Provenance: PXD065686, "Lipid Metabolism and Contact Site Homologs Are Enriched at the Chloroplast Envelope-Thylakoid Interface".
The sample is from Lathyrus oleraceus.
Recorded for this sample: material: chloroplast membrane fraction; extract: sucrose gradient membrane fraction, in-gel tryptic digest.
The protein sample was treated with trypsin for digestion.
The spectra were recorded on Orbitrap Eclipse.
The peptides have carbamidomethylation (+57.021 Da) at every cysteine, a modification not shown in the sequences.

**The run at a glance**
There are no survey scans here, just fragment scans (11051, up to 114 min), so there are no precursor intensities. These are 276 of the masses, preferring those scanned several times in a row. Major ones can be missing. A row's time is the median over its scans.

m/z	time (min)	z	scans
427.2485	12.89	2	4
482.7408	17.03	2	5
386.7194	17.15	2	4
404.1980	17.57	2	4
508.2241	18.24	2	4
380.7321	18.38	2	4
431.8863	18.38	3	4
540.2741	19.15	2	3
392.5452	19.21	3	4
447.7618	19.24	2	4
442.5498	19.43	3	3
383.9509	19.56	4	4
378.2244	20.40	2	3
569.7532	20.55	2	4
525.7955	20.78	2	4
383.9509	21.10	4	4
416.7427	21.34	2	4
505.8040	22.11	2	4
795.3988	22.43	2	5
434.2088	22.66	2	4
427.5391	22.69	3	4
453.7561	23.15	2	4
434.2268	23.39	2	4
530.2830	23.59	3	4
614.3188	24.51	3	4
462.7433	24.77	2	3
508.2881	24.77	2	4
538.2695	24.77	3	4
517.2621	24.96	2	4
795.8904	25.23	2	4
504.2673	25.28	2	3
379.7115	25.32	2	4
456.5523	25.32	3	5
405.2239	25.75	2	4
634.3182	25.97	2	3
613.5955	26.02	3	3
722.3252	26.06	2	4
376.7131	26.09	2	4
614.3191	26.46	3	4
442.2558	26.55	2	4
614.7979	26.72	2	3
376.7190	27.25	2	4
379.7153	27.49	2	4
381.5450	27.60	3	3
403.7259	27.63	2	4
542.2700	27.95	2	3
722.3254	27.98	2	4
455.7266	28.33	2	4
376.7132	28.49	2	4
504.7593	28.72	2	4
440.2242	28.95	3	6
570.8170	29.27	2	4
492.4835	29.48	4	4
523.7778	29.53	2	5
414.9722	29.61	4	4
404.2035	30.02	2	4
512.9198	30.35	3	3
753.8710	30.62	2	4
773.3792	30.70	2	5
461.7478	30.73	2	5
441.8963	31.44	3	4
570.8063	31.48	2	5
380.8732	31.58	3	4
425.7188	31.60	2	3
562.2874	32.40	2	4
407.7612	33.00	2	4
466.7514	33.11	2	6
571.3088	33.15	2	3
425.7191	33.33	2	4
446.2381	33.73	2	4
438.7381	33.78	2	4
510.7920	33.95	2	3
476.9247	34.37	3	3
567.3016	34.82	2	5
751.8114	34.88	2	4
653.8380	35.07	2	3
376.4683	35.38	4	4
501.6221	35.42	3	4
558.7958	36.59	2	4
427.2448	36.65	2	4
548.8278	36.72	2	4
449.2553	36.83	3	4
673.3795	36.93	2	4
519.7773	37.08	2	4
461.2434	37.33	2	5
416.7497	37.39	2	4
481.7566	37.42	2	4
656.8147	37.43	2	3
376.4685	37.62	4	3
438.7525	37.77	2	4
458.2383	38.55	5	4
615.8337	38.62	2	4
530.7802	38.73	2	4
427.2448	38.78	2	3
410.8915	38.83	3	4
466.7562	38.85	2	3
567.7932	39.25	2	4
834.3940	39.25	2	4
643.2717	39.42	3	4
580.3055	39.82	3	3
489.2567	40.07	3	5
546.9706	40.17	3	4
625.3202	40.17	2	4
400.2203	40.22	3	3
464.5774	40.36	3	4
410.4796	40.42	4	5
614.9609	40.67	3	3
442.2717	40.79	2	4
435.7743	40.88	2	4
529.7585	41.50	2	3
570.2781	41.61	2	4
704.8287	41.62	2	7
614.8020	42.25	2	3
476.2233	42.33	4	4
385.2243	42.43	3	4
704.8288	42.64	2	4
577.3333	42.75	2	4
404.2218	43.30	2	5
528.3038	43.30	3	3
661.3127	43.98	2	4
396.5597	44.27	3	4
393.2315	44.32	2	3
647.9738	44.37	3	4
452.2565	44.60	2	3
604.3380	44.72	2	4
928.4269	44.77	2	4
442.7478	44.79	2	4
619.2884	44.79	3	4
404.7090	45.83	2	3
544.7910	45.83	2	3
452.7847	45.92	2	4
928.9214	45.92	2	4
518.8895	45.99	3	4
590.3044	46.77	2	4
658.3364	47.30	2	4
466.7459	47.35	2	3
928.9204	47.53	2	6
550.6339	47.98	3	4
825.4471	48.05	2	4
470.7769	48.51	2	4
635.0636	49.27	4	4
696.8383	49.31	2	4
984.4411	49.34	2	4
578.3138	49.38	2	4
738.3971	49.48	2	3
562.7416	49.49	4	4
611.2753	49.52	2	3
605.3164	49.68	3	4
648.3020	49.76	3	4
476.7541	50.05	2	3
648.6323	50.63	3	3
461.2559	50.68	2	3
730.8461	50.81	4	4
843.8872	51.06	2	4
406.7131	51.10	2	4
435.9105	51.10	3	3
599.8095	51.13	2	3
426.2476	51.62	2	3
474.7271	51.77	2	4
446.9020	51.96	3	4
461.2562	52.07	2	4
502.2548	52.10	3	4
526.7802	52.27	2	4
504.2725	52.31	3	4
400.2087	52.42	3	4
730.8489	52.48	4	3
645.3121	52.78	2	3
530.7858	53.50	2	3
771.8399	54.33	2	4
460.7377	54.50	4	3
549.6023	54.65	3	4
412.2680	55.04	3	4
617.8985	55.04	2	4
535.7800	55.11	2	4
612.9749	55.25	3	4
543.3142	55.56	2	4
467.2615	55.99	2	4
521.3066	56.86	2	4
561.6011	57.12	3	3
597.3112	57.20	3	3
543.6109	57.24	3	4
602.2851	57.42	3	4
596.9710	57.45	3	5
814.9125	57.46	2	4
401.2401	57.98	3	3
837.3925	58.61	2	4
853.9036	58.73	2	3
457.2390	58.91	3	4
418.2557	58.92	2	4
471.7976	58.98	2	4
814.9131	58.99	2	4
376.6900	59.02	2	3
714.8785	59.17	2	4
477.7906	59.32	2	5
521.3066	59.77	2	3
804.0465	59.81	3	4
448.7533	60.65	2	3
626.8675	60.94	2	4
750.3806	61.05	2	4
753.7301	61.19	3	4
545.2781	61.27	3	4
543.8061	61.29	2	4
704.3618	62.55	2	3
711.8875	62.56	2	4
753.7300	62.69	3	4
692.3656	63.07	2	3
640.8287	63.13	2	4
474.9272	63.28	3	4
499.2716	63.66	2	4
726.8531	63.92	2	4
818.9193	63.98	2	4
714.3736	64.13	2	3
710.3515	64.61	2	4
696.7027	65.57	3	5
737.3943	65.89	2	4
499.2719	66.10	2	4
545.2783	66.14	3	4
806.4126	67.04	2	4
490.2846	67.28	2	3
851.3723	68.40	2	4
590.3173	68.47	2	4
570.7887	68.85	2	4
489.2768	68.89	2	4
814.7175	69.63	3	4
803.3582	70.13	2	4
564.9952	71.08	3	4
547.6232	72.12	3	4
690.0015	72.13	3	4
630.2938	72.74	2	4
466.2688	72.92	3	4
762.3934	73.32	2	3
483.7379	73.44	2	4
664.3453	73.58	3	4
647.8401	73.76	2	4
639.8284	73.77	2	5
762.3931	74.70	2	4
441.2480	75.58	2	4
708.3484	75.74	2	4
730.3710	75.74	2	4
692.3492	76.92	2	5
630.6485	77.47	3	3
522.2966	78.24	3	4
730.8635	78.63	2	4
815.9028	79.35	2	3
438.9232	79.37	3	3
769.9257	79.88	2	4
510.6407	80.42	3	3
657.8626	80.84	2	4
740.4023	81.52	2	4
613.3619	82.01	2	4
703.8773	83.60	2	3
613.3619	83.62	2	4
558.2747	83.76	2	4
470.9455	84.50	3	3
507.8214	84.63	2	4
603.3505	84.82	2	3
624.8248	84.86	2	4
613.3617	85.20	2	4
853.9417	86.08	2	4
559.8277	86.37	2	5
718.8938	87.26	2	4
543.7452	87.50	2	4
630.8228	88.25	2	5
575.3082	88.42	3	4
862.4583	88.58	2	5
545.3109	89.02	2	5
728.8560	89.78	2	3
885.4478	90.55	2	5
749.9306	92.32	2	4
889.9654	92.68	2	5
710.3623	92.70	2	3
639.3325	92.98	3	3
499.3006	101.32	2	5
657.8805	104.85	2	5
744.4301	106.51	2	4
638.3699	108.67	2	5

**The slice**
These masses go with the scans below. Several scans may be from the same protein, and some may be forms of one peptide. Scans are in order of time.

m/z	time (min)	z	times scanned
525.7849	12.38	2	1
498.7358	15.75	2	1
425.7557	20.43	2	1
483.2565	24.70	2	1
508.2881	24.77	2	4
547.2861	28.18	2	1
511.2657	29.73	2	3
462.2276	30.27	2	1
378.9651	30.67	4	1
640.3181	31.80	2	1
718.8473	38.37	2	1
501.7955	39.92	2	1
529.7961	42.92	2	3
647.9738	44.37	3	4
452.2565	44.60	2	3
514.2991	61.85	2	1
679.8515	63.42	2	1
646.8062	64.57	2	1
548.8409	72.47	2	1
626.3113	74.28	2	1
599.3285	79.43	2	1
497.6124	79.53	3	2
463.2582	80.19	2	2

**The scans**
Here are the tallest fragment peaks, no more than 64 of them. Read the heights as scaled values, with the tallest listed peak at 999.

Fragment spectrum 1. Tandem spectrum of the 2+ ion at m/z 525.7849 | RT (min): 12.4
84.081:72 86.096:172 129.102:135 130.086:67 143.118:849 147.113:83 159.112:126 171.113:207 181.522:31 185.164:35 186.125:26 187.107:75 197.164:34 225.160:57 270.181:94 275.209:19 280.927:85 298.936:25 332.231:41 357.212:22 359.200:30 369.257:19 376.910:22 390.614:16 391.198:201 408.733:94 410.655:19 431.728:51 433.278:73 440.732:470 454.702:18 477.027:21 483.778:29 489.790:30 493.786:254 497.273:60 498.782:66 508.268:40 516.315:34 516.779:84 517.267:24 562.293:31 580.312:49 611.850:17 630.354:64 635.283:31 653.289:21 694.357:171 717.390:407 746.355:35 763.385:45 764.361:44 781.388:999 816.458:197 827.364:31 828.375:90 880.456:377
ID: GLVSNM(ox)TGKK
Confidence: 99%
Lower-ranked matches: none
Protein: DUF1995 domain-containing protein (KIW84_057013, A0A9D4X4Q5)
Assigned peaks:
mz,ion
84.081,immonium K-NH3
86.096,immonium L/I
129.102,y1-H2O+
130.086,y1-NH3+
143.118,a2+
147.113,y1+
159.112,internal VS-CO
171.113,b2+
186.125,internal GK
187.107,internal VS
270.181,b3+
275.209,y2+
332.231,y3+
357.212,b4+
359.200,y7-CH4SO++
391.198,y7++
408.733,y8-CH4SO++
431.728,y8-H2O++
433.278,y4+
440.732,y8++
493.786,p-CH4SO++
497.273,y9++
516.315,y5-CH4SO+
516.779,p-H2O++
517.267,p-NH3++
580.312,y5+
630.354,y6-CH4SO+
694.357,y6+
717.390,y7-CH4SO+
764.361,y7-NH3+
781.388,y7+
816.458,y8-CH4SO+
880.456,y8+

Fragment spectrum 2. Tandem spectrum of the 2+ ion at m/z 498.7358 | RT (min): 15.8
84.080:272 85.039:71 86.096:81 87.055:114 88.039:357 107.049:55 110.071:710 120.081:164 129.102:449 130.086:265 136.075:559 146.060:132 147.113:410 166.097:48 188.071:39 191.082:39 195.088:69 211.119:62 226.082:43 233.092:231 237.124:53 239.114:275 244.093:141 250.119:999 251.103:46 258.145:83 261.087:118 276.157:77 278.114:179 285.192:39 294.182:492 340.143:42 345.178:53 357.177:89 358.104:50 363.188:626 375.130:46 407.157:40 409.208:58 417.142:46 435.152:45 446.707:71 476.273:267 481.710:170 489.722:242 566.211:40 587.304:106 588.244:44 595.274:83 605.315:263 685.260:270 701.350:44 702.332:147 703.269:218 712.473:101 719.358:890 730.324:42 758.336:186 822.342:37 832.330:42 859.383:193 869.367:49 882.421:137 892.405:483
ID: NYNEISEK
Confidence: 99%
Lower-ranked matches: none
Protein: Inactive ATP-dependent zinc metalloprotease FTSHI 5 (KIW84_063900, A0A9D4WB26)
Assigned peaks:
mz,ion
84.080,immonium K-NH3
86.096,immonium L/I
87.055,a1+
129.102,y1-H2O+
130.086,y1-NH3+
136.075,immonium Y
147.113,y1+
226.082,internal NE-H2O
244.093,internal NE
250.119,a2+
258.145,y2-H2O+
261.087,b2-NH3+
276.157,y2+
278.114,b2+
345.178,y3-H2O+
357.177,internal NEI
363.188,y3+
375.130,b3-NH3+
407.157,internal YNE
476.273,y4+
587.304,y5-H2O+
605.315,y5+
701.350,y6-H2O+
702.332,y6-NH3+
719.358,y6+
882.421,y7+
Likely co-fragmented peptide: HTYGEDFK (2+, m/z 498.73): b2+ 239.114, y2+ 294.182, y3+ 409.208, b5+ 588.244, y5+ 595.274, b6+ 703.269, y6+ 758.336, y7+ 859.383

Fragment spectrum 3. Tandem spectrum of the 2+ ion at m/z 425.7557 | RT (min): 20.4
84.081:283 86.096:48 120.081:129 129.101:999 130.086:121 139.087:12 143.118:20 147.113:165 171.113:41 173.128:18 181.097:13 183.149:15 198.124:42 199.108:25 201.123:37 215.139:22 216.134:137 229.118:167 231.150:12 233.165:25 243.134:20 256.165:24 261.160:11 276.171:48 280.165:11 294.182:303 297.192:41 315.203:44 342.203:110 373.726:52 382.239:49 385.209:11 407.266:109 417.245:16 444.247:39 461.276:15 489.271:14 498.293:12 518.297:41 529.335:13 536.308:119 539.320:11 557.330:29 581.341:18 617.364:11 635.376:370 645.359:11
ID: SKVEIFK
Confidence: 99%
Lower-ranked matches: none
Protein: Sulfite reductase [ferredoxin], chloroplastic (SIR, Q75NZ0)
Assigned peaks:
mz,ion
84.081,immonium K-NH3
86.096,immonium L/I
120.081,immonium F
129.101,y1-H2O+
130.086,y1-NH3+
147.113,y1+
198.124,b2-H2O+
199.108,b2-NH3+
201.123,internal VE-CO
215.139,internal EI-CO
216.134,b2+
229.118,internal VE
233.165,internal IF-CO
243.134,internal EI
261.160,internal IF
276.171,y2-H2O+
294.182,y2+
297.192,b3-H2O+
315.203,b3+
342.203,internal VEI
373.726,y6-NH3++
382.239,y6++
407.266,y3+
417.245,p-NH3++
444.247,b4+
489.271,internal VEIF
518.297,y4-H2O+
529.335,a5+
536.308,y4+
539.320,b5-H2O+
557.330,b5+
617.364,y5-H2O+
635.376,y5+

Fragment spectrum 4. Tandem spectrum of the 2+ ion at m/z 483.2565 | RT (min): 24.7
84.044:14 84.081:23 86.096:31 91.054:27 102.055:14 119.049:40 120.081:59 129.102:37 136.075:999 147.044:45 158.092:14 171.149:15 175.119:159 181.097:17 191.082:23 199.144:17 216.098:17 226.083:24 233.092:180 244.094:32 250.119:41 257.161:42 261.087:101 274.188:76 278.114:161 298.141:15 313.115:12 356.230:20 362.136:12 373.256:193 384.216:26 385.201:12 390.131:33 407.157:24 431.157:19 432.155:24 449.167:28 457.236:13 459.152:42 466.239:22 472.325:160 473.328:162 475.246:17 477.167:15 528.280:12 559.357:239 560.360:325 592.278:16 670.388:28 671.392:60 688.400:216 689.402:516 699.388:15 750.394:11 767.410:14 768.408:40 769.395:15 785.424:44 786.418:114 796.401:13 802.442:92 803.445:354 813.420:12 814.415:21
ID: YNESVVVR
Confidence: 99%
Lower-ranked matches: none
Protein: Sulfite reductase [ferredoxin], chloroplastic (SIR, Q75NZ0)
Assigned peaks:
mz,ion
84.044,immonium E-H2O
102.055,immonium E
136.075,immonium Y
158.092,y1-NH3+
171.149,internal VV-CO
175.119,y1+
199.144,internal VV
216.098,internal NE-CO
226.083,internal NE-H2O
244.094,internal NE
250.119,a2+
257.161,y2-NH3+
261.087,b2-NH3+
274.188,y2+
278.114,b2+
356.230,y3-NH3+
373.256,y3+
390.131,b3-NH3+
407.157,b3+
472.325,y4+
477.167,b4-NH3+
559.357,y5+
670.388,y6-H2O+
688.400,y6+
802.442,y7+

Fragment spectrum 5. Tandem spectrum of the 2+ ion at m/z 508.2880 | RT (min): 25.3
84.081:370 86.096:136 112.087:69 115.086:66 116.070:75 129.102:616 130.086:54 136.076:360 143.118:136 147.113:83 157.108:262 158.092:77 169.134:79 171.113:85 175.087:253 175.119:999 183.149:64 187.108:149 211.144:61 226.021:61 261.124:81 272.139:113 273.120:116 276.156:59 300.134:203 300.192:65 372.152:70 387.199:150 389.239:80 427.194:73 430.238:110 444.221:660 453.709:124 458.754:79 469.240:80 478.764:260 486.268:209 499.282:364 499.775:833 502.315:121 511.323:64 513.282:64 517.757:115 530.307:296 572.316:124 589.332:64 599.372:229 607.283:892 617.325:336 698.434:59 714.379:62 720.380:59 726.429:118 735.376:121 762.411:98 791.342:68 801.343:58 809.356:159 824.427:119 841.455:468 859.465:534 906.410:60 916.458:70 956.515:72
ID: RPYIPVDR
Confidence: 99%
Lower-ranked matches: none
Protein: ATP synthase gamma chain, chloroplastic (ATPC, P28552)
Assigned peaks:
mz,ion
86.096,immonium L/I
112.087,immonium R-NH3
136.076,immonium Y
157.108,y1-H2O+
158.092,y1-NH3+
175.119,y1+
183.149,internal IP-CO
211.144,internal IP
261.124,internal PY
272.139,y2-H2O+
273.120,y2-NH3+
430.238,y7++
469.240,y4-NH3+
486.268,y4+
499.282,p-H2O++
499.775,p-NH3++
502.315,a4+
513.282,b4-NH3+
530.307,b4+
698.434,a6+
726.429,b6+
762.411,y6+
824.427,b7-NH3+
841.455,b7+
859.465,y7+

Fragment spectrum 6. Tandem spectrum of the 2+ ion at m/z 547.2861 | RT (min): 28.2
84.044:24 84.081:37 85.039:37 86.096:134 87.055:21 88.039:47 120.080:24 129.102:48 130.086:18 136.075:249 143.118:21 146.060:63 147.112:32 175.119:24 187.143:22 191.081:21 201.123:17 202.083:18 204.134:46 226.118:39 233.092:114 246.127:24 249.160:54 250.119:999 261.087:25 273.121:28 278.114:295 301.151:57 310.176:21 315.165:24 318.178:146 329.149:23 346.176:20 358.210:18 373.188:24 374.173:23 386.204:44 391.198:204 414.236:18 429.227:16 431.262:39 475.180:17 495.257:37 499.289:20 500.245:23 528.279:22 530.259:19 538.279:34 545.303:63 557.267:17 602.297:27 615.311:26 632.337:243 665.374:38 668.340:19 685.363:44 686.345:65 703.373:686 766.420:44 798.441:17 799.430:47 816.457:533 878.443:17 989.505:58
ID: NYIASNLNGK
Confidence: 99%
Lower-ranked matches: none
Protein: Sulfite reductase [ferredoxin], chloroplastic (SIR, Q75NZ0)
Assigned peaks:
mz,ion
84.081,immonium K-NH3
86.096,immonium L/I
87.055,a1+
129.102,y1-H2O+
130.086,y1-NH3+
136.075,immonium Y
147.112,y1+
202.083,internal SN
204.134,y2+
250.119,a2+
261.087,b2-NH3+
273.121,internal ASN
278.114,b2+
301.151,y3-NH3+
315.165,internal SNL
318.178,y3+
373.188,b3-H2O+
374.173,b3-NH3+
386.204,internal IASN
391.198,b3+
414.236,y4-NH3+
431.262,y4+
528.279,y5-NH3+
538.279,p-H2O++
545.303,y5+
615.311,y6-NH3+
632.337,y6+
685.363,y7-H2O+
686.345,y7-NH3+
703.373,y7+
798.441,y8-H2O+
799.430,y8-NH3+
816.457,y8+

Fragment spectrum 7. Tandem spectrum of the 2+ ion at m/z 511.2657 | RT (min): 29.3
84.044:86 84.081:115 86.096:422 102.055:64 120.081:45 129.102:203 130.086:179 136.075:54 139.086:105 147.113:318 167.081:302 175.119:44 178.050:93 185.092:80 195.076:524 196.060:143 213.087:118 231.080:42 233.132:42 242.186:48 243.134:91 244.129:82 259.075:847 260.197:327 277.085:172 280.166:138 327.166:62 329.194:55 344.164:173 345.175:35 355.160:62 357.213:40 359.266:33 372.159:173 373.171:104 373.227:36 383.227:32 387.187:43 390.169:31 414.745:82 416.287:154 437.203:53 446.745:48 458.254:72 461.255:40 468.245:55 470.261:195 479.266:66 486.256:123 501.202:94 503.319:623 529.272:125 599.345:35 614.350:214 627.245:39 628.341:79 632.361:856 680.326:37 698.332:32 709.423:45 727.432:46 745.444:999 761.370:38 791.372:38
ID: EM(ox)IESGVIK
Confidence: 99%
Lower-ranked matches: none
Protein: ATP synthase subunit beta (KIW84_065960, A0A9D4WEE2)
Assigned peaks:
mz,ion
84.044,immonium E-H2O
84.081,immonium K-NH3
86.096,immonium L/I
102.055,a1+
129.102,y1-H2O+
130.086,y1-NH3+
147.113,y1+
213.087,b2-CH4SO+
242.186,y2-H2O+
243.134,internal IE
244.129,internal SGV
259.075,b2-H2O+
260.197,y2+
277.085,b2+
357.213,internal SGVI
359.266,y3+
372.159,b3-H2O+
373.171,internal ESGV
373.227,y7++
387.187,internal IESG
390.169,b3+
414.745,y8-CH4SO++
416.287,y4+
446.745,y8++
479.266,p-CH4SO++
501.202,b4-H2O+
503.319,y5+
614.350,y6-H2O+
632.361,y6+
698.332,b7-CH4SO+
727.432,y7-H2O+
745.444,y7+

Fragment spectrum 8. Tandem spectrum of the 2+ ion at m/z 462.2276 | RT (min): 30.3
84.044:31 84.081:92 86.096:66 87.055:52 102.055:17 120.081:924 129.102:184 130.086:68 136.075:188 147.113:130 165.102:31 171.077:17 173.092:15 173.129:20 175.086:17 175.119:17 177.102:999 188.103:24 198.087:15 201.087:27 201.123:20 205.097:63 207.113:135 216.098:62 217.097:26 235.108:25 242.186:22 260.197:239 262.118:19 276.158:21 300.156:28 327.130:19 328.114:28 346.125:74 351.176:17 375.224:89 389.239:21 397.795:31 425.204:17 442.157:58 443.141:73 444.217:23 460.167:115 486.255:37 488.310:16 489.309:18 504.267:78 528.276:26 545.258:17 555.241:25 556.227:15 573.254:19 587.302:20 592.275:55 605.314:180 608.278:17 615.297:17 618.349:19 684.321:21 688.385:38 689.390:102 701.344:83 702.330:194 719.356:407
ID: GFNTEDLK
Confidence: 99%
Lower-ranked matches: none
Protein: Protein SUPPRESSOR OF QUENCHING 1 (KIW84_030628, A0A9D4XT53)
Assigned peaks:
mz,ion
84.044,immonium E-H2O
84.081,immonium K-NH3
86.096,immonium L/I
87.055,immonium N
102.055,immonium E
120.081,immonium F
129.102,y1-H2O+
130.086,y1-NH3+
147.113,y1+
177.102,a2+
188.103,internal NT-CO
198.087,internal NT-H2O
205.097,b2+
216.098,internal NT
242.186,y2-H2O+
260.197,y2+
262.118,internal FN
328.114,internal TED-H2O
346.125,internal TED
351.176,y6-H2O++
375.224,y3+
425.204,y7-NH3++
460.167,internal NTED
486.255,y4-H2O+
504.267,y4+
587.302,y5-H2O+
605.314,y5+
701.344,y6-H2O+
702.330,y6-NH3+
719.356,y6+

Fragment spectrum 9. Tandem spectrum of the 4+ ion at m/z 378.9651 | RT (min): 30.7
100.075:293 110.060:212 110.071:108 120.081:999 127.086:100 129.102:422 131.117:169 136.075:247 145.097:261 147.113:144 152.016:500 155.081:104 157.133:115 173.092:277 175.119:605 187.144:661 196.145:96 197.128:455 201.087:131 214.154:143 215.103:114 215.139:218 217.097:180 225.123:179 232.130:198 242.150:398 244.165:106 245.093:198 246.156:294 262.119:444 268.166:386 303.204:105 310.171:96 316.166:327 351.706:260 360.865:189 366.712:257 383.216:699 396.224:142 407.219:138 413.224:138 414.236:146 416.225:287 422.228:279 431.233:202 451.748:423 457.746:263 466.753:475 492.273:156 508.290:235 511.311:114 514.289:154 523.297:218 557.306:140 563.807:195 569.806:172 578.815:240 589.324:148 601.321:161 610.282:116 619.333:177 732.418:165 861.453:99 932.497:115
ID: no peptide assigned

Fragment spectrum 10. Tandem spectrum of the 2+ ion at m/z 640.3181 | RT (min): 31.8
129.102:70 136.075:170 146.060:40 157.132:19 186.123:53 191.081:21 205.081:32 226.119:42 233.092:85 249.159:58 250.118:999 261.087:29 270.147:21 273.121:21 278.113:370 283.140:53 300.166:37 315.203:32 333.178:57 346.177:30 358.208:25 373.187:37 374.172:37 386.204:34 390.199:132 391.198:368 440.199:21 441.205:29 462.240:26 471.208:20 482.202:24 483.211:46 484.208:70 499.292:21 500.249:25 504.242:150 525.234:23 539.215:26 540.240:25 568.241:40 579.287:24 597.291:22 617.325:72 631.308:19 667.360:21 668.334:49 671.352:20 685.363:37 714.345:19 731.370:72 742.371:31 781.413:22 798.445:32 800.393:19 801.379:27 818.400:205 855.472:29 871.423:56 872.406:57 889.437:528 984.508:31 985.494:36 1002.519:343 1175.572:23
Compared with scan 6, this peptide measures about 186.06 Da heavier. Shared peaks include that scan's b2+ and b3+. Shifted by that mass: that scan's y1+ to 333.178 (y3+ here), y2+ to 390.199 (y4+ here), y3+ to 504.242 (y5+ here), y4+ to 617.325 (y6+ here), y5+ to 731.370 (y7+ here).
ID: NYIASNLNGKGE
Confidence: 99%
Lower-ranked matches: none
Protein: Sulfite reductase [ferredoxin], chloroplastic (SIR, Q75NZ0)
Assigned peaks:
mz,ion
136.075,immonium Y
186.123,internal GK
205.081,y2+
250.118,a2+
261.087,b2-NH3+
273.121,internal ASN
278.113,b2+
300.166,internal NGK
333.178,y3+
373.187,b3-H2O+
374.172,b3-NH3+
386.204,internal IASN
390.199,y4+
391.198,b3+
462.240,b4+
504.242,y5+
617.325,y6+
631.308,p-H2O++
714.345,y7-NH3+
731.370,y7+
800.393,y8-H2O+
801.379,y8-NH3+
818.400,y8+
871.423,y9-H2O+
872.406,y9-NH3+
889.437,y9+
984.508,y10-H2O+
985.494,y10-NH3+
1002.519,y10+

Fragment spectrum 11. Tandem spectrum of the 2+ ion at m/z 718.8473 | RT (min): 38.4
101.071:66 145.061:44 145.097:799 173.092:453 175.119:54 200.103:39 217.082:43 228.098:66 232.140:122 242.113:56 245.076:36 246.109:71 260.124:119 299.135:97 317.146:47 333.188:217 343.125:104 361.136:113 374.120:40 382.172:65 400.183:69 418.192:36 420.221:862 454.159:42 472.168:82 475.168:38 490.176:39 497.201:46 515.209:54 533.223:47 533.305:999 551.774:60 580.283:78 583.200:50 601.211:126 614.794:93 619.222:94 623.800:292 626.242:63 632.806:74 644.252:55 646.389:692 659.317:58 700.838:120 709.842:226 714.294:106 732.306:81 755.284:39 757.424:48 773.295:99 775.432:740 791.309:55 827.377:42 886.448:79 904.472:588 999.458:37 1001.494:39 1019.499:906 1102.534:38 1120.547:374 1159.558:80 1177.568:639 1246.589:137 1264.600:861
ID: TASGTDEEILSTGR
Confidence: 99%
Lower-ranked matches: none
Protein: Protein SUPPRESSOR OF QUENCHING 1 (KIW84_030628, A0A9D4XT53)
Assigned peaks:
mz,ion
145.061,internal SG
145.097,a2+
173.092,b2+
175.119,y1+
217.082,internal TD
228.098,internal SGT-H2O
232.140,y2+
242.113,b3-H2O+
245.076,internal DE
246.109,internal SGT
260.124,b3+
299.135,b4-H2O+
317.146,b4+
333.188,y3+
361.136,internal SGTD
374.120,internal DEE
400.183,b5-H2O+
418.192,b5+
420.221,y4+
475.168,internal TDEE
515.209,b6-H2O+
533.223,b6+
533.305,y5+
551.774,y10-H2O++
580.283,y11-H2O++
623.800,y12-H2O++
632.806,y12++
644.252,b7-H2O+
646.389,y6+
659.317,y13-H2O++
709.842,p-H2O++
757.424,y7-H2O+
773.295,b8-H2O+
775.432,y7+
791.309,b8+
904.472,y8+
999.458,b10-H2O+
1001.494,y9-H2O+
1019.499,y9+
1102.534,y10-H2O+
1120.547,y10+
1159.558,y11-H2O+
1177.568,y11+
1246.589,y12-H2O+
1264.600,y12+

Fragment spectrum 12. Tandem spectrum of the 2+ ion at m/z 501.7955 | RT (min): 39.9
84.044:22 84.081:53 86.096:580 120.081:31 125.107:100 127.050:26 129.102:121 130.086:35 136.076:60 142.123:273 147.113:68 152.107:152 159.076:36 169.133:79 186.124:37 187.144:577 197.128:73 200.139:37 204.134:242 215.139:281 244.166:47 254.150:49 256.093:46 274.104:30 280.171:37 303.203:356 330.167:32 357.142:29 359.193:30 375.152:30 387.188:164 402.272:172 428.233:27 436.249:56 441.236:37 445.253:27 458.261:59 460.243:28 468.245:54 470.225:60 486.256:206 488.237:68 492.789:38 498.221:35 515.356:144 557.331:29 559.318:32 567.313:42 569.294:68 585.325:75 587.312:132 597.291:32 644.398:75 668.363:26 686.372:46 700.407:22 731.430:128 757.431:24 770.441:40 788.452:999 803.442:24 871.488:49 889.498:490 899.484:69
ID: LTGSELVVGK
Confidence: 99%
Lower-ranked matches: none
Protein: Inactive ATP-dependent zinc metalloprotease FTSHI 5 (KIW84_063900, A0A9D4WB26)
Assigned peaks:
mz,ion
84.044,immonium E-H2O
84.081,immonium K-NH3
86.096,immonium L/I
129.102,y1-H2O+
130.086,y1-NH3+
147.113,y1+
159.076,internal TG
186.124,y2-H2O+
187.144,a2+
197.128,b2-H2O+
204.134,y2+
215.139,b2+
244.166,a3+
254.150,b3-H2O+
256.093,internal GSE-H2O
274.104,internal GSE
303.203,y3+
330.167,internal SEL
359.193,b4+
375.152,internal TGSE
387.188,internal GSEL
402.272,y4+
436.249,y9-H2O++
445.253,y9++
460.243,a5+
470.225,b5-H2O+
488.237,b5+
492.789,p-H2O++
515.356,y5+
644.398,y6+
731.430,y7+
770.441,y8-H2O+
788.452,y8+
871.488,y9-H2O+
889.498,y9+

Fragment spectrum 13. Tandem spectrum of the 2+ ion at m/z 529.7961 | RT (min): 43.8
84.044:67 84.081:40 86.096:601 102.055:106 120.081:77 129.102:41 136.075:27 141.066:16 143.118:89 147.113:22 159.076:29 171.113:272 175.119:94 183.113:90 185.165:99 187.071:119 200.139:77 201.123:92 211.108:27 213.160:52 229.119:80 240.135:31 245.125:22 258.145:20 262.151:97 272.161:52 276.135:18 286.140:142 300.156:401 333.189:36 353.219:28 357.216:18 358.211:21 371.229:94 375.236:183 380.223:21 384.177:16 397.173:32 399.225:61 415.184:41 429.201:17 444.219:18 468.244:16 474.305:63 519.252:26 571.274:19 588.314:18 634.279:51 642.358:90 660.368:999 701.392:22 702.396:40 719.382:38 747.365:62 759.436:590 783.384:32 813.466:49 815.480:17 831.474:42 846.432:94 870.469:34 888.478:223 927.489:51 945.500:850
ID: IGEVEGVISR
Confidence: 99%
Lower-ranked matches: none
Protein: Inactive ATP-dependent zinc metalloprotease FTSHI 5 (KIW84_063900, A0A9D4WB26)
Assigned peaks:
mz,ion
84.044,immonium E-H2O
86.096,immonium L/I
102.055,immonium E
143.118,a2+
159.076,internal GE-CO
171.113,b2+
175.119,y1+
183.113,internal IS-H2O
185.165,internal VI-CO
187.071,internal GE
201.123,internal IS
211.108,internal EV-H2O
213.160,internal VI
229.119,internal EV
245.125,y2-NH3+
262.151,y2+
272.161,a3+
286.140,internal GEV
300.156,b3+
357.216,internal GVIS
358.211,y3-NH3+
371.229,a4+
375.236,y3+
380.223,y7++
399.225,b4+
415.184,internal GEVE
474.305,y4+
642.358,y6-H2O+
660.368,y6+
759.436,y7+
870.469,y8-H2O+
888.478,y8+
927.489,y9-H2O+
945.500,y9+

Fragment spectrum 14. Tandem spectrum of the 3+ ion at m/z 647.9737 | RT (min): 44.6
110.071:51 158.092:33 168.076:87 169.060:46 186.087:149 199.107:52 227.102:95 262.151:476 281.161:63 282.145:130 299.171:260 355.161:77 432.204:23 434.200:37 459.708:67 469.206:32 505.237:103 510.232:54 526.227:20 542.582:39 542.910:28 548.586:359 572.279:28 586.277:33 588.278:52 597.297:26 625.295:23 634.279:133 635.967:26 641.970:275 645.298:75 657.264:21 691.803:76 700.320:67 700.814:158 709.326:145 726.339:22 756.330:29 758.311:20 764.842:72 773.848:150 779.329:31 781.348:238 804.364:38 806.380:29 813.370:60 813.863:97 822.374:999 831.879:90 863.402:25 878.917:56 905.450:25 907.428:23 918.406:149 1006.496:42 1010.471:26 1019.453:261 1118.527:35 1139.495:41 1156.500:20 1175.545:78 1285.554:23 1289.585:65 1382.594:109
ID: QGLPEQNGVTHFEAGDSR
Confidence: 99%
Lower-ranked matches: none
Protein: Photosystem I reaction center subunit V, chloroplastic (KIW84_056487, A0A9D4WYF2)
Assigned peaks:
mz,ion
110.071,immonium H
158.092,a2+
168.076,b2-H2O+
169.060,b2-NH3+
186.087,b2+
199.107,internal PE-CO
227.102,internal PE
262.151,y2+
281.161,b3-H2O+
282.145,b3-NH3+
299.171,b3+
355.161,internal PEQ
434.200,y4+
459.708,y8++
469.206,internal PEQN
505.237,y5+
510.232,y9++
526.227,internal PEQNG
548.586,y15+++
572.279,b11-H2O++
586.277,y16+++
588.278,y11++
625.295,internal PEQNGV
634.279,y6+
641.970,p-H2O+++
645.298,y12++
700.320,y13-H2O++
700.814,y13-NH3++
709.326,y13++
764.842,y14-H2O++
773.848,y14++
781.348,y7+
806.380,b8-H2O+
813.370,y15-H2O++
813.863,y15-NH3++
822.374,y15++
831.879,b16-H2O++
878.917,y16++
905.450,b9-H2O+
907.428,y17++
918.406,y8+
1006.496,b10-H2O+
1019.453,y9+
1118.527,y10+
1175.545,y11+
1289.585,y12+

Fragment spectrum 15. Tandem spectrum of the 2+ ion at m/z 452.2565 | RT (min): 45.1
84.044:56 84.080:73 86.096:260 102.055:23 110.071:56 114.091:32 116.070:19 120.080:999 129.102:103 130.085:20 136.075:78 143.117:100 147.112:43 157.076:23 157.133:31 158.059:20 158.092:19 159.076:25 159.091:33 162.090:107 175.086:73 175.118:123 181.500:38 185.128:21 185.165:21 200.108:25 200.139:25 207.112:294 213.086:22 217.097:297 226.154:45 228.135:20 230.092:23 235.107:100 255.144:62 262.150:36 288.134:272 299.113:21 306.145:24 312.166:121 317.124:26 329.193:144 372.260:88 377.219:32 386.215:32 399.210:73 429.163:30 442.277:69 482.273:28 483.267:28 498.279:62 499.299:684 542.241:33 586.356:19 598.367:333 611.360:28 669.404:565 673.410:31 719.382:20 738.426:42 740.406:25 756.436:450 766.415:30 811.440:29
ID: FSAVGLGPR
Confidence: 99%
Lower-ranked matches: none
Protein: Thylakoid lumenal 29 kDa protein (KIW84_022219, A0A9D4YA34)
Assigned peaks:
mz,ion
86.096,immonium L/I
120.080,immonium F
158.092,y1-NH3+
159.076,internal SA
175.118,y1+
207.112,a2+
217.097,b2-H2O+
228.135,internal AVG
235.107,b2+
255.144,y2-NH3+
288.134,b3-H2O+
306.145,b3+
312.166,y3-NH3+
329.193,y3+
442.277,y4+
482.273,y5-NH3+
499.299,y5+
598.367,y6+
669.404,y7+
738.426,y8-H2O+
756.436,y8+

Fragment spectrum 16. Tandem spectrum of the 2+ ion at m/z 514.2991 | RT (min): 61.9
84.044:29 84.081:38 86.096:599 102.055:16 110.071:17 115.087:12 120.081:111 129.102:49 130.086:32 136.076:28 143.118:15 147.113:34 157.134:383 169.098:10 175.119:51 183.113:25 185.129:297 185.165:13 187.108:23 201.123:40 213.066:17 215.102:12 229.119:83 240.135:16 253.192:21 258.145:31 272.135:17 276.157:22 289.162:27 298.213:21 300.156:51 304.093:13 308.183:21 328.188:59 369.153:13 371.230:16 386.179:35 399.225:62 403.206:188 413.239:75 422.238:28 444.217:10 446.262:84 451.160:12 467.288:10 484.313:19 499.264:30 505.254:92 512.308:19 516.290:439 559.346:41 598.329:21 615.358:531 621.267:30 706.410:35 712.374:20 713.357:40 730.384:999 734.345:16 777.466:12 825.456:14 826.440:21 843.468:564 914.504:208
ID: LAIDVLNNR
Confidence: 99%
Lower-ranked matches: none
Protein: Protein SUPPRESSOR OF QUENCHING 1 (KIW84_030628, A0A9D4XT53)
Assigned peaks:
mz,ion
86.096,immonium L/I
157.134,a2+
175.119,y1+
185.129,b2+
187.108,internal DV-CO
201.123,internal ID-CO
215.102,internal DV
229.119,internal ID
272.135,y2-NH3+
289.162,y2+
298.213,b3+
300.156,internal AID
308.183,y5++
328.188,internal IDV
386.179,y3-NH3+
399.225,internal AIDV
403.206,y3+
413.239,b4+
422.238,y7++
484.313,a5+
499.264,y4-NH3+
512.308,b5+
516.290,y4+
598.329,y5-NH3+
615.358,y5+
712.374,y6-H2O+
713.357,y6-NH3+
730.384,y6+
825.456,y7-H2O+
826.440,y7-NH3+
843.468,y7+
914.504,y8+

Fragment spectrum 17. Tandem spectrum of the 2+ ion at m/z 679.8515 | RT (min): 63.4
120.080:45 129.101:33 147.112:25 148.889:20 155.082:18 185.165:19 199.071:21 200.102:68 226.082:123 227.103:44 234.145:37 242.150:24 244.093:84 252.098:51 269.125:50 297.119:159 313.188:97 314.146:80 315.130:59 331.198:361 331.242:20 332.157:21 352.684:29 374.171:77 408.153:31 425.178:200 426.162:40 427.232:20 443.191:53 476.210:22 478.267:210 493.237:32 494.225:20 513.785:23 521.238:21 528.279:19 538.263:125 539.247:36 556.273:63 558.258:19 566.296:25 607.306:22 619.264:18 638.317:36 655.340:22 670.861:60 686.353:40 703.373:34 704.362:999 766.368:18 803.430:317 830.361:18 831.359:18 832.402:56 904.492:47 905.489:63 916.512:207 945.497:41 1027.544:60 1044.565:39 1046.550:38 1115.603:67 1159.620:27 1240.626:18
ID: ENAQLVPEFPSK
Confidence: 99%
Lower-ranked matches: none
Protein: Protein SUPPRESSOR OF QUENCHING 1 (KIW84_030628, A0A9D4XT53)
Assigned peaks:
mz,ion
120.080,immonium F
129.101,y1-H2O+
147.112,y1+
200.102,internal AQ
226.082,b2-H2O+
227.103,internal PE
234.145,y2+
242.150,internal QL
244.093,b2+
297.119,b3-H2O+
313.188,y3-H2O+
314.146,internal NAQ
315.130,b3+
331.198,y3+
332.157,internal FPS
352.684,y6++
374.171,internal PEF
425.178,b4-H2O+
426.162,b4-NH3+
427.232,internal NAQL
443.191,b4+
478.267,y4+
513.785,y9-H2O++
528.279,a5+
538.263,b5-H2O+
539.247,b5-NH3+
556.273,b5+
558.258,internal PEFPS
607.306,y5+
638.317,b6-NH3+
655.340,b6+
686.353,y6-H2O+
704.362,y6+
803.430,y7+
916.512,y8+
1027.544,y9-NH3+
1044.565,y9+
1115.603,y10+
Likely co-fragmented peptide: RSGGM(ox)GGPGGPGFPLQFGQSK (3+, m/z 679.00): y5+ 566.296, b7+ 619.264, b10+ 830.361, y8+ 904.492

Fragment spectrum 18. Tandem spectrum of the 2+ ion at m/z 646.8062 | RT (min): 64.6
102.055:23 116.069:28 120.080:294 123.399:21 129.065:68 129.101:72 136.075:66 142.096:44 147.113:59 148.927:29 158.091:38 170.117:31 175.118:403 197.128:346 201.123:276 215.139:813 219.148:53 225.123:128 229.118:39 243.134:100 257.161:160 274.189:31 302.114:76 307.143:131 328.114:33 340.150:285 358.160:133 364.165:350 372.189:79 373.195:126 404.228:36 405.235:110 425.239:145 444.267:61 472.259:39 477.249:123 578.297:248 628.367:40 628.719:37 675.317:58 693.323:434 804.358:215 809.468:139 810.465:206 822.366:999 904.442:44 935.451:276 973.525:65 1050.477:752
ID: EIDIEDTLGCK
Confidence: 99%
Lower-ranked matches: none
Protein: UDP-N-acetylmuramoyl-L-alanyl-D-glutamate--2,6-diaminopimelate ligase MurE homolog, chloroplastic (KIW84_070875, A0A9D4ZSV2)
Assigned peaks:
mz,ion
102.055,a1+
129.101,y1-H2O+
147.113,y1+
201.123,internal ID-CO
215.139,a2+
225.123,b2-H2O+
229.118,internal ID
243.134,b2+
307.143,y2+
340.150,b3-H2O+
358.160,b3+
364.165,y3+
477.249,y4+
578.297,y5+
675.317,y6-H2O+
693.323,y6+
804.358,y7-H2O+
822.366,y7+
935.451,y8+
1050.477,y9+

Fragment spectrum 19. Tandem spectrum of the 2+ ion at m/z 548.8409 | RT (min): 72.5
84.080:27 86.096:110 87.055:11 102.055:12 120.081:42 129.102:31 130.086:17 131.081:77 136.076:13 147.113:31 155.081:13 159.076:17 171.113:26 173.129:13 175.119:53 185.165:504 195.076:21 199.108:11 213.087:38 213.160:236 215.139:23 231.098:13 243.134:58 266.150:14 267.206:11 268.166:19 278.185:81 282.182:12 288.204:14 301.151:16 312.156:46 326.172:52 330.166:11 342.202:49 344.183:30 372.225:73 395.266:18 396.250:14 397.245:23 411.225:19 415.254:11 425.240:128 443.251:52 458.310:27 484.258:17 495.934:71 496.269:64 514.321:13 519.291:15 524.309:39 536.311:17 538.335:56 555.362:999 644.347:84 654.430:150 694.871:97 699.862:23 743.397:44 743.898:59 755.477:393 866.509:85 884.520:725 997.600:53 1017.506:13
ID: VLETVPGLLR
Confidence: 99%
Lower-ranked matches: none
Protein: Inactive ATP-dependent zinc metalloprotease FTSHI 5 (KIW84_063900, A0A9D4WB26)
Assigned peaks:
mz,ion
86.096,immonium L/I
102.055,immonium E
155.081,internal PG
171.113,internal GL
175.119,y1+
185.165,a2+
213.087,internal ET-H2O
213.160,b2+
215.139,internal LE-CO
231.098,internal ET
243.134,internal LE
268.166,internal PGL
278.185,y5++
288.204,y2+
312.156,internal ETV-H2O
326.172,internal LET-H2O
330.166,internal ETV
342.202,b3+
344.183,internal LET
415.254,a4+
425.240,b4-H2O+
443.251,b4+
458.310,y4+
524.309,b5-H2O+
538.335,y5-NH3+
555.362,y5+
654.430,y6+
755.477,y7+
866.509,y8-H2O+
884.520,y8+
997.600,y9+

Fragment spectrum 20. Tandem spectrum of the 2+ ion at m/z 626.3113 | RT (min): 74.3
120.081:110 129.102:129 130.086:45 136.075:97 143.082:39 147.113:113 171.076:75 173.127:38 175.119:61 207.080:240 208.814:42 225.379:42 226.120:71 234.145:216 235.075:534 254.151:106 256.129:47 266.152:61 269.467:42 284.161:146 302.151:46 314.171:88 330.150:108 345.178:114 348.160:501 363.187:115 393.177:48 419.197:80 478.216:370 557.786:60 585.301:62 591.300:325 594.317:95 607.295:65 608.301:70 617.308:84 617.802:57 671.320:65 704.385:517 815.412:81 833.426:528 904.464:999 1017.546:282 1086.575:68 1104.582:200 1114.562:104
ID: M(ox)SLAELLDESK
Confidence: 99%
Lower-ranked matches: none
Protein: UDP-N-acetylmuramoyl-L-alanyl-D-glutamate--2,6-diaminopimelate ligase MurE homolog, chloroplastic (KIW84_070875, A0A9D4ZSV2)
Assigned peaks:
mz,ion
129.102,y1-H2O+
130.086,y1-NH3+
147.113,y1+
171.076,b2-CH4SO+
207.080,a2+
234.145,y2+
235.075,b2+
284.161,b3-CH4SO+
314.171,internal LAE
330.150,b3-H2O+
345.178,y3-H2O+
348.160,b3+
363.187,y3+
419.197,b4+
478.216,y4+
591.300,y5+
594.317,p-CH4SO++
617.308,p-H2O++
617.802,p-NH3++
704.385,y6+
815.412,y7-H2O+
833.426,y7+
904.464,y8+
1017.546,y9+
1086.575,y10-H2O+
1104.582,y10+

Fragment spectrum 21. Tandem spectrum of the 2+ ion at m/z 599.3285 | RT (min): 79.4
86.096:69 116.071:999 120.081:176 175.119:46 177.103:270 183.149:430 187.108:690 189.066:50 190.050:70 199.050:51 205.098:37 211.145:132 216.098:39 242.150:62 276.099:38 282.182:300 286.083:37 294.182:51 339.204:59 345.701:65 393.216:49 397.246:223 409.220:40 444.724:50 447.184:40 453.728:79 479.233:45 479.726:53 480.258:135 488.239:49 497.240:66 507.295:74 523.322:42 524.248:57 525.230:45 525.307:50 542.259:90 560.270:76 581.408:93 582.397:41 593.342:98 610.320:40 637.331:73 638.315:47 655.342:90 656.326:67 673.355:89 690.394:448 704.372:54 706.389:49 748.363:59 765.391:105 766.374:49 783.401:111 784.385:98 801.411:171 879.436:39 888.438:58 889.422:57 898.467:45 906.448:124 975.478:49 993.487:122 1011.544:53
ID: GSTNSLLQPIAP
Confidence: 99%
Lower-ranked matches: none
Protein: Protein SUPPRESSOR OF QUENCHING 1 (KIW84_030628, A0A9D4XT53)
Assigned peaks:
mz,ion
86.096,immonium L/I
116.071,y1+
183.149,internal PI-CO
187.108,y2+
211.145,internal PI
216.098,internal TN
242.150,internal LQ
282.182,y3-H2O+
339.204,internal LQP
397.246,y4+
447.184,b5+
525.307,y5+
542.259,b6-H2O+
560.270,b6+
655.342,b7-H2O+
656.326,b7-NH3+
673.355,b7+
783.401,b8-H2O+
784.385,b8-NH3+
801.411,b8+
898.467,b9+
1011.544,b10+

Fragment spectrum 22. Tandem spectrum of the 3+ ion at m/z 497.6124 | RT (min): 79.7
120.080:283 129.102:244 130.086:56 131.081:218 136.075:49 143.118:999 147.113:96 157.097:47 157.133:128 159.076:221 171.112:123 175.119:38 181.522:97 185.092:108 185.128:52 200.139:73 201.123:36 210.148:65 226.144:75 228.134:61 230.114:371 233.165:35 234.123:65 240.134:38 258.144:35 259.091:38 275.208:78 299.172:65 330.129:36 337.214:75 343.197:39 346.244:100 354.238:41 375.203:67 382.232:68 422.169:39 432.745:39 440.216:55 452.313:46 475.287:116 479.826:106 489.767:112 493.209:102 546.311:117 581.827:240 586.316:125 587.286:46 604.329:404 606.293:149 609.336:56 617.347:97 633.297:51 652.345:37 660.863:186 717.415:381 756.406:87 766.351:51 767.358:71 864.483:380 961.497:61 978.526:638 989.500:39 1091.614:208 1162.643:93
ID: GLSAALNFIEEAKK
Confidence: 99%
Lower-ranked matches: none
Protein: Thylakoid lumenal 29 kDa protein (KIW84_022219, A0A9D4YA34)
Assigned peaks:
mz,ion
120.080,immonium F
129.102,y1-H2O+
130.086,y1-NH3+
131.081,internal SA-CO
143.118,a2+
147.113,y1+
157.133,internal AL-CO
159.076,internal SA
171.112,b2+
185.128,internal AL
200.139,internal AK
201.123,internal LS
228.134,internal LN
230.114,internal SAA
240.134,b3-H2O+
258.144,b3+
259.091,internal EE
275.208,y2+
299.172,internal ALN
330.129,internal EEA
343.197,internal LSAA
346.244,y3+
375.203,internal LNF
432.745,y7++
475.287,y4+
489.767,y8++
546.311,y9++
581.827,y10++
586.316,y5-H2O+
604.329,y5+
609.336,b7-H2O+
617.347,y11++
652.345,y12-NH3++
660.863,y12++
717.415,y6+
756.406,b8-H2O+
864.483,y7+
961.497,y8-NH3+
978.526,y8+
1091.614,y9+
1162.643,y10+

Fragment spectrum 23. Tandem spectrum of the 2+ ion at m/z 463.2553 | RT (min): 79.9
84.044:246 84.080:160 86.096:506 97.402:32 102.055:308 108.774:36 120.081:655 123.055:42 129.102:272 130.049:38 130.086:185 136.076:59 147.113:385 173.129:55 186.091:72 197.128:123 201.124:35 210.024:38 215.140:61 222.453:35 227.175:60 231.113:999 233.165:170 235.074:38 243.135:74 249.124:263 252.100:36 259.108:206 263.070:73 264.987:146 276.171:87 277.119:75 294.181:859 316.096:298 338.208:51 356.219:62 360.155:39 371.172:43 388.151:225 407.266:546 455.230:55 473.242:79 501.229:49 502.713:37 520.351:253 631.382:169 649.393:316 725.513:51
ID: EFEILFK
Confidence: 99%
Lower-ranked matches: none
Protein: Inactive ATP-dependent zinc metalloprotease FTSHI 5 (KIW84_063900, A0A9D4WB26)
Assigned peaks:
mz,ion
84.044,immonium E-H2O
84.080,immonium K-NH3
86.096,immonium L/I
102.055,a1+
120.081,immonium F
129.102,y1-H2O+
130.086,y1-NH3+
147.113,y1+
215.140,internal EI-CO
227.175,internal IL
243.135,internal EI
249.124,a2+
259.108,b2-H2O+
276.171,y2-H2O+
277.119,b2+
294.181,y2+
338.208,internal EIL-H2O
356.219,internal EIL
388.151,b3-H2O+
407.266,y3+
520.351,y4+
631.382,y5-H2O+
649.393,y5+

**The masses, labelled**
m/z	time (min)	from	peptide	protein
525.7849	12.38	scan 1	GLVSNM(ox)TGKK	DUF1995 domain-containing protein (A0A9D4X4Q5)
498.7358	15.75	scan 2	NYNEISEK	Inactive ATP-dependent zinc metalloprotease FTSHI 5 (A0A9D4WB26)
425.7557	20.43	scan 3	SKVEIFK	SIR
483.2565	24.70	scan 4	YNESVVVR	SIR
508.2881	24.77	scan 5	RPYIPVDR	ATPC
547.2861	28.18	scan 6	NYIASNLNGK	SIR
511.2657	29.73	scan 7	EM(ox)IESGVIK	ATP synthase subunit beta (A0A9D4WEE2)
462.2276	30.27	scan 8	GFNTEDLK	Protein SUPPRESSOR OF QUENCHING 1 (A0A9D4XT53)
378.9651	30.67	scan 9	not assigned	-
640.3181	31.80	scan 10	NYIASNLNGKGE	SIR
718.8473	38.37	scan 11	TASGTDEEILSTGR	Protein SUPPRESSOR OF QUENCHING 1 (A0A9D4XT53)
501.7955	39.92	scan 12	LTGSELVVGK	Inactive ATP-dependent zinc metalloprotease FTSHI 5 (A0A9D4WB26)
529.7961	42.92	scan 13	IGEVEGVISR	Inactive ATP-dependent zinc metalloprotease FTSHI 5 (A0A9D4WB26)
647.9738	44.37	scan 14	QGLPEQNGVTHFEAGDSR	Photosystem I reaction center subunit V, chloroplastic (A0A9D4WYF2)
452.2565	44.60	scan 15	FSAVGLGPR	Thylakoid lumenal 29 kDa protein (A0A9D4YA34)
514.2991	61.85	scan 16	LAIDVLNNR	Protein SUPPRESSOR OF QUENCHING 1 (A0A9D4XT53)
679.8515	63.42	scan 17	ENAQLVPEFPSK	Protein SUPPRESSOR OF QUENCHING 1 (A0A9D4XT53)
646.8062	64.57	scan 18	EIDIEDTLGCK	UDP-N-acetylmuramoyl-L-alanyl-D-glutamate--2,6-diaminopimelate ligase MurE homolog, chloroplastic (A0A9D4ZSV2)
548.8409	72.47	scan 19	VLETVPGLLR	Inactive ATP-dependent zinc metalloprotease FTSHI 5 (A0A9D4WB26)
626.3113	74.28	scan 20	M(ox)SLAELLDESK	UDP-N-acetylmuramoyl-L-alanyl-D-glutamate--2,6-diaminopimelate ligase MurE homolog, chloroplastic (A0A9D4ZSV2)
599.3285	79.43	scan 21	GSTNSLLQPIAP	Protein SUPPRESSOR OF QUENCHING 1 (A0A9D4XT53)
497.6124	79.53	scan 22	GLSAALNFIEEAKK	Thylakoid lumenal 29 kDa protein (A0A9D4YA34)
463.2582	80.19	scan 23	EFEILFK	Inactive ATP-dependent zinc metalloprotease FTSHI 5 (A0A9D4WB26)

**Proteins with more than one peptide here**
- Scans 2, 12, 13, 19 and 23: 5 peptides of Inactive ATP-dependent zinc metalloprotease FTSHI 5 (KIW84_063900, A0A9D4WB26). These scans cover residues 132-141, 213-222, 242-259 and 458-464 of its 1222 residues.
- Scans 3, 4, 6 and 10: 4 peptides of Sulfite reductase [ferredoxin], chloroplastic (SIR, Q75NZ0). These scans cover residues 67-73, 530-537 and 674-685 of its 685 residues.
- Scans 8, 11, 16, 17 and 21: 5 peptides of Protein SUPPRESSOR OF QUENCHING 1 (KIW84_030628, A0A9D4XT53). These scans cover residues 134-141, 328-341, 418-429, 656-664 and 1128-1139 of its 1139 residues.
- Scans 15 and 22: 2 peptides of Thylakoid lumenal 29 kDa protein (KIW84_022219, A0A9D4YA34). These scans cover residues 157-170 and 263-271 of its 353 residues.
- Scans 18 and 20: 2 peptides of UDP-N-acetylmuramoyl-L-alanyl-D-glutamate--2,6-diaminopimelate ligase MurE homolog, chloroplastic (KIW84_070875, A0A9D4ZSV2). These scans cover residues 228-238 and 298-308 of its 756 residues.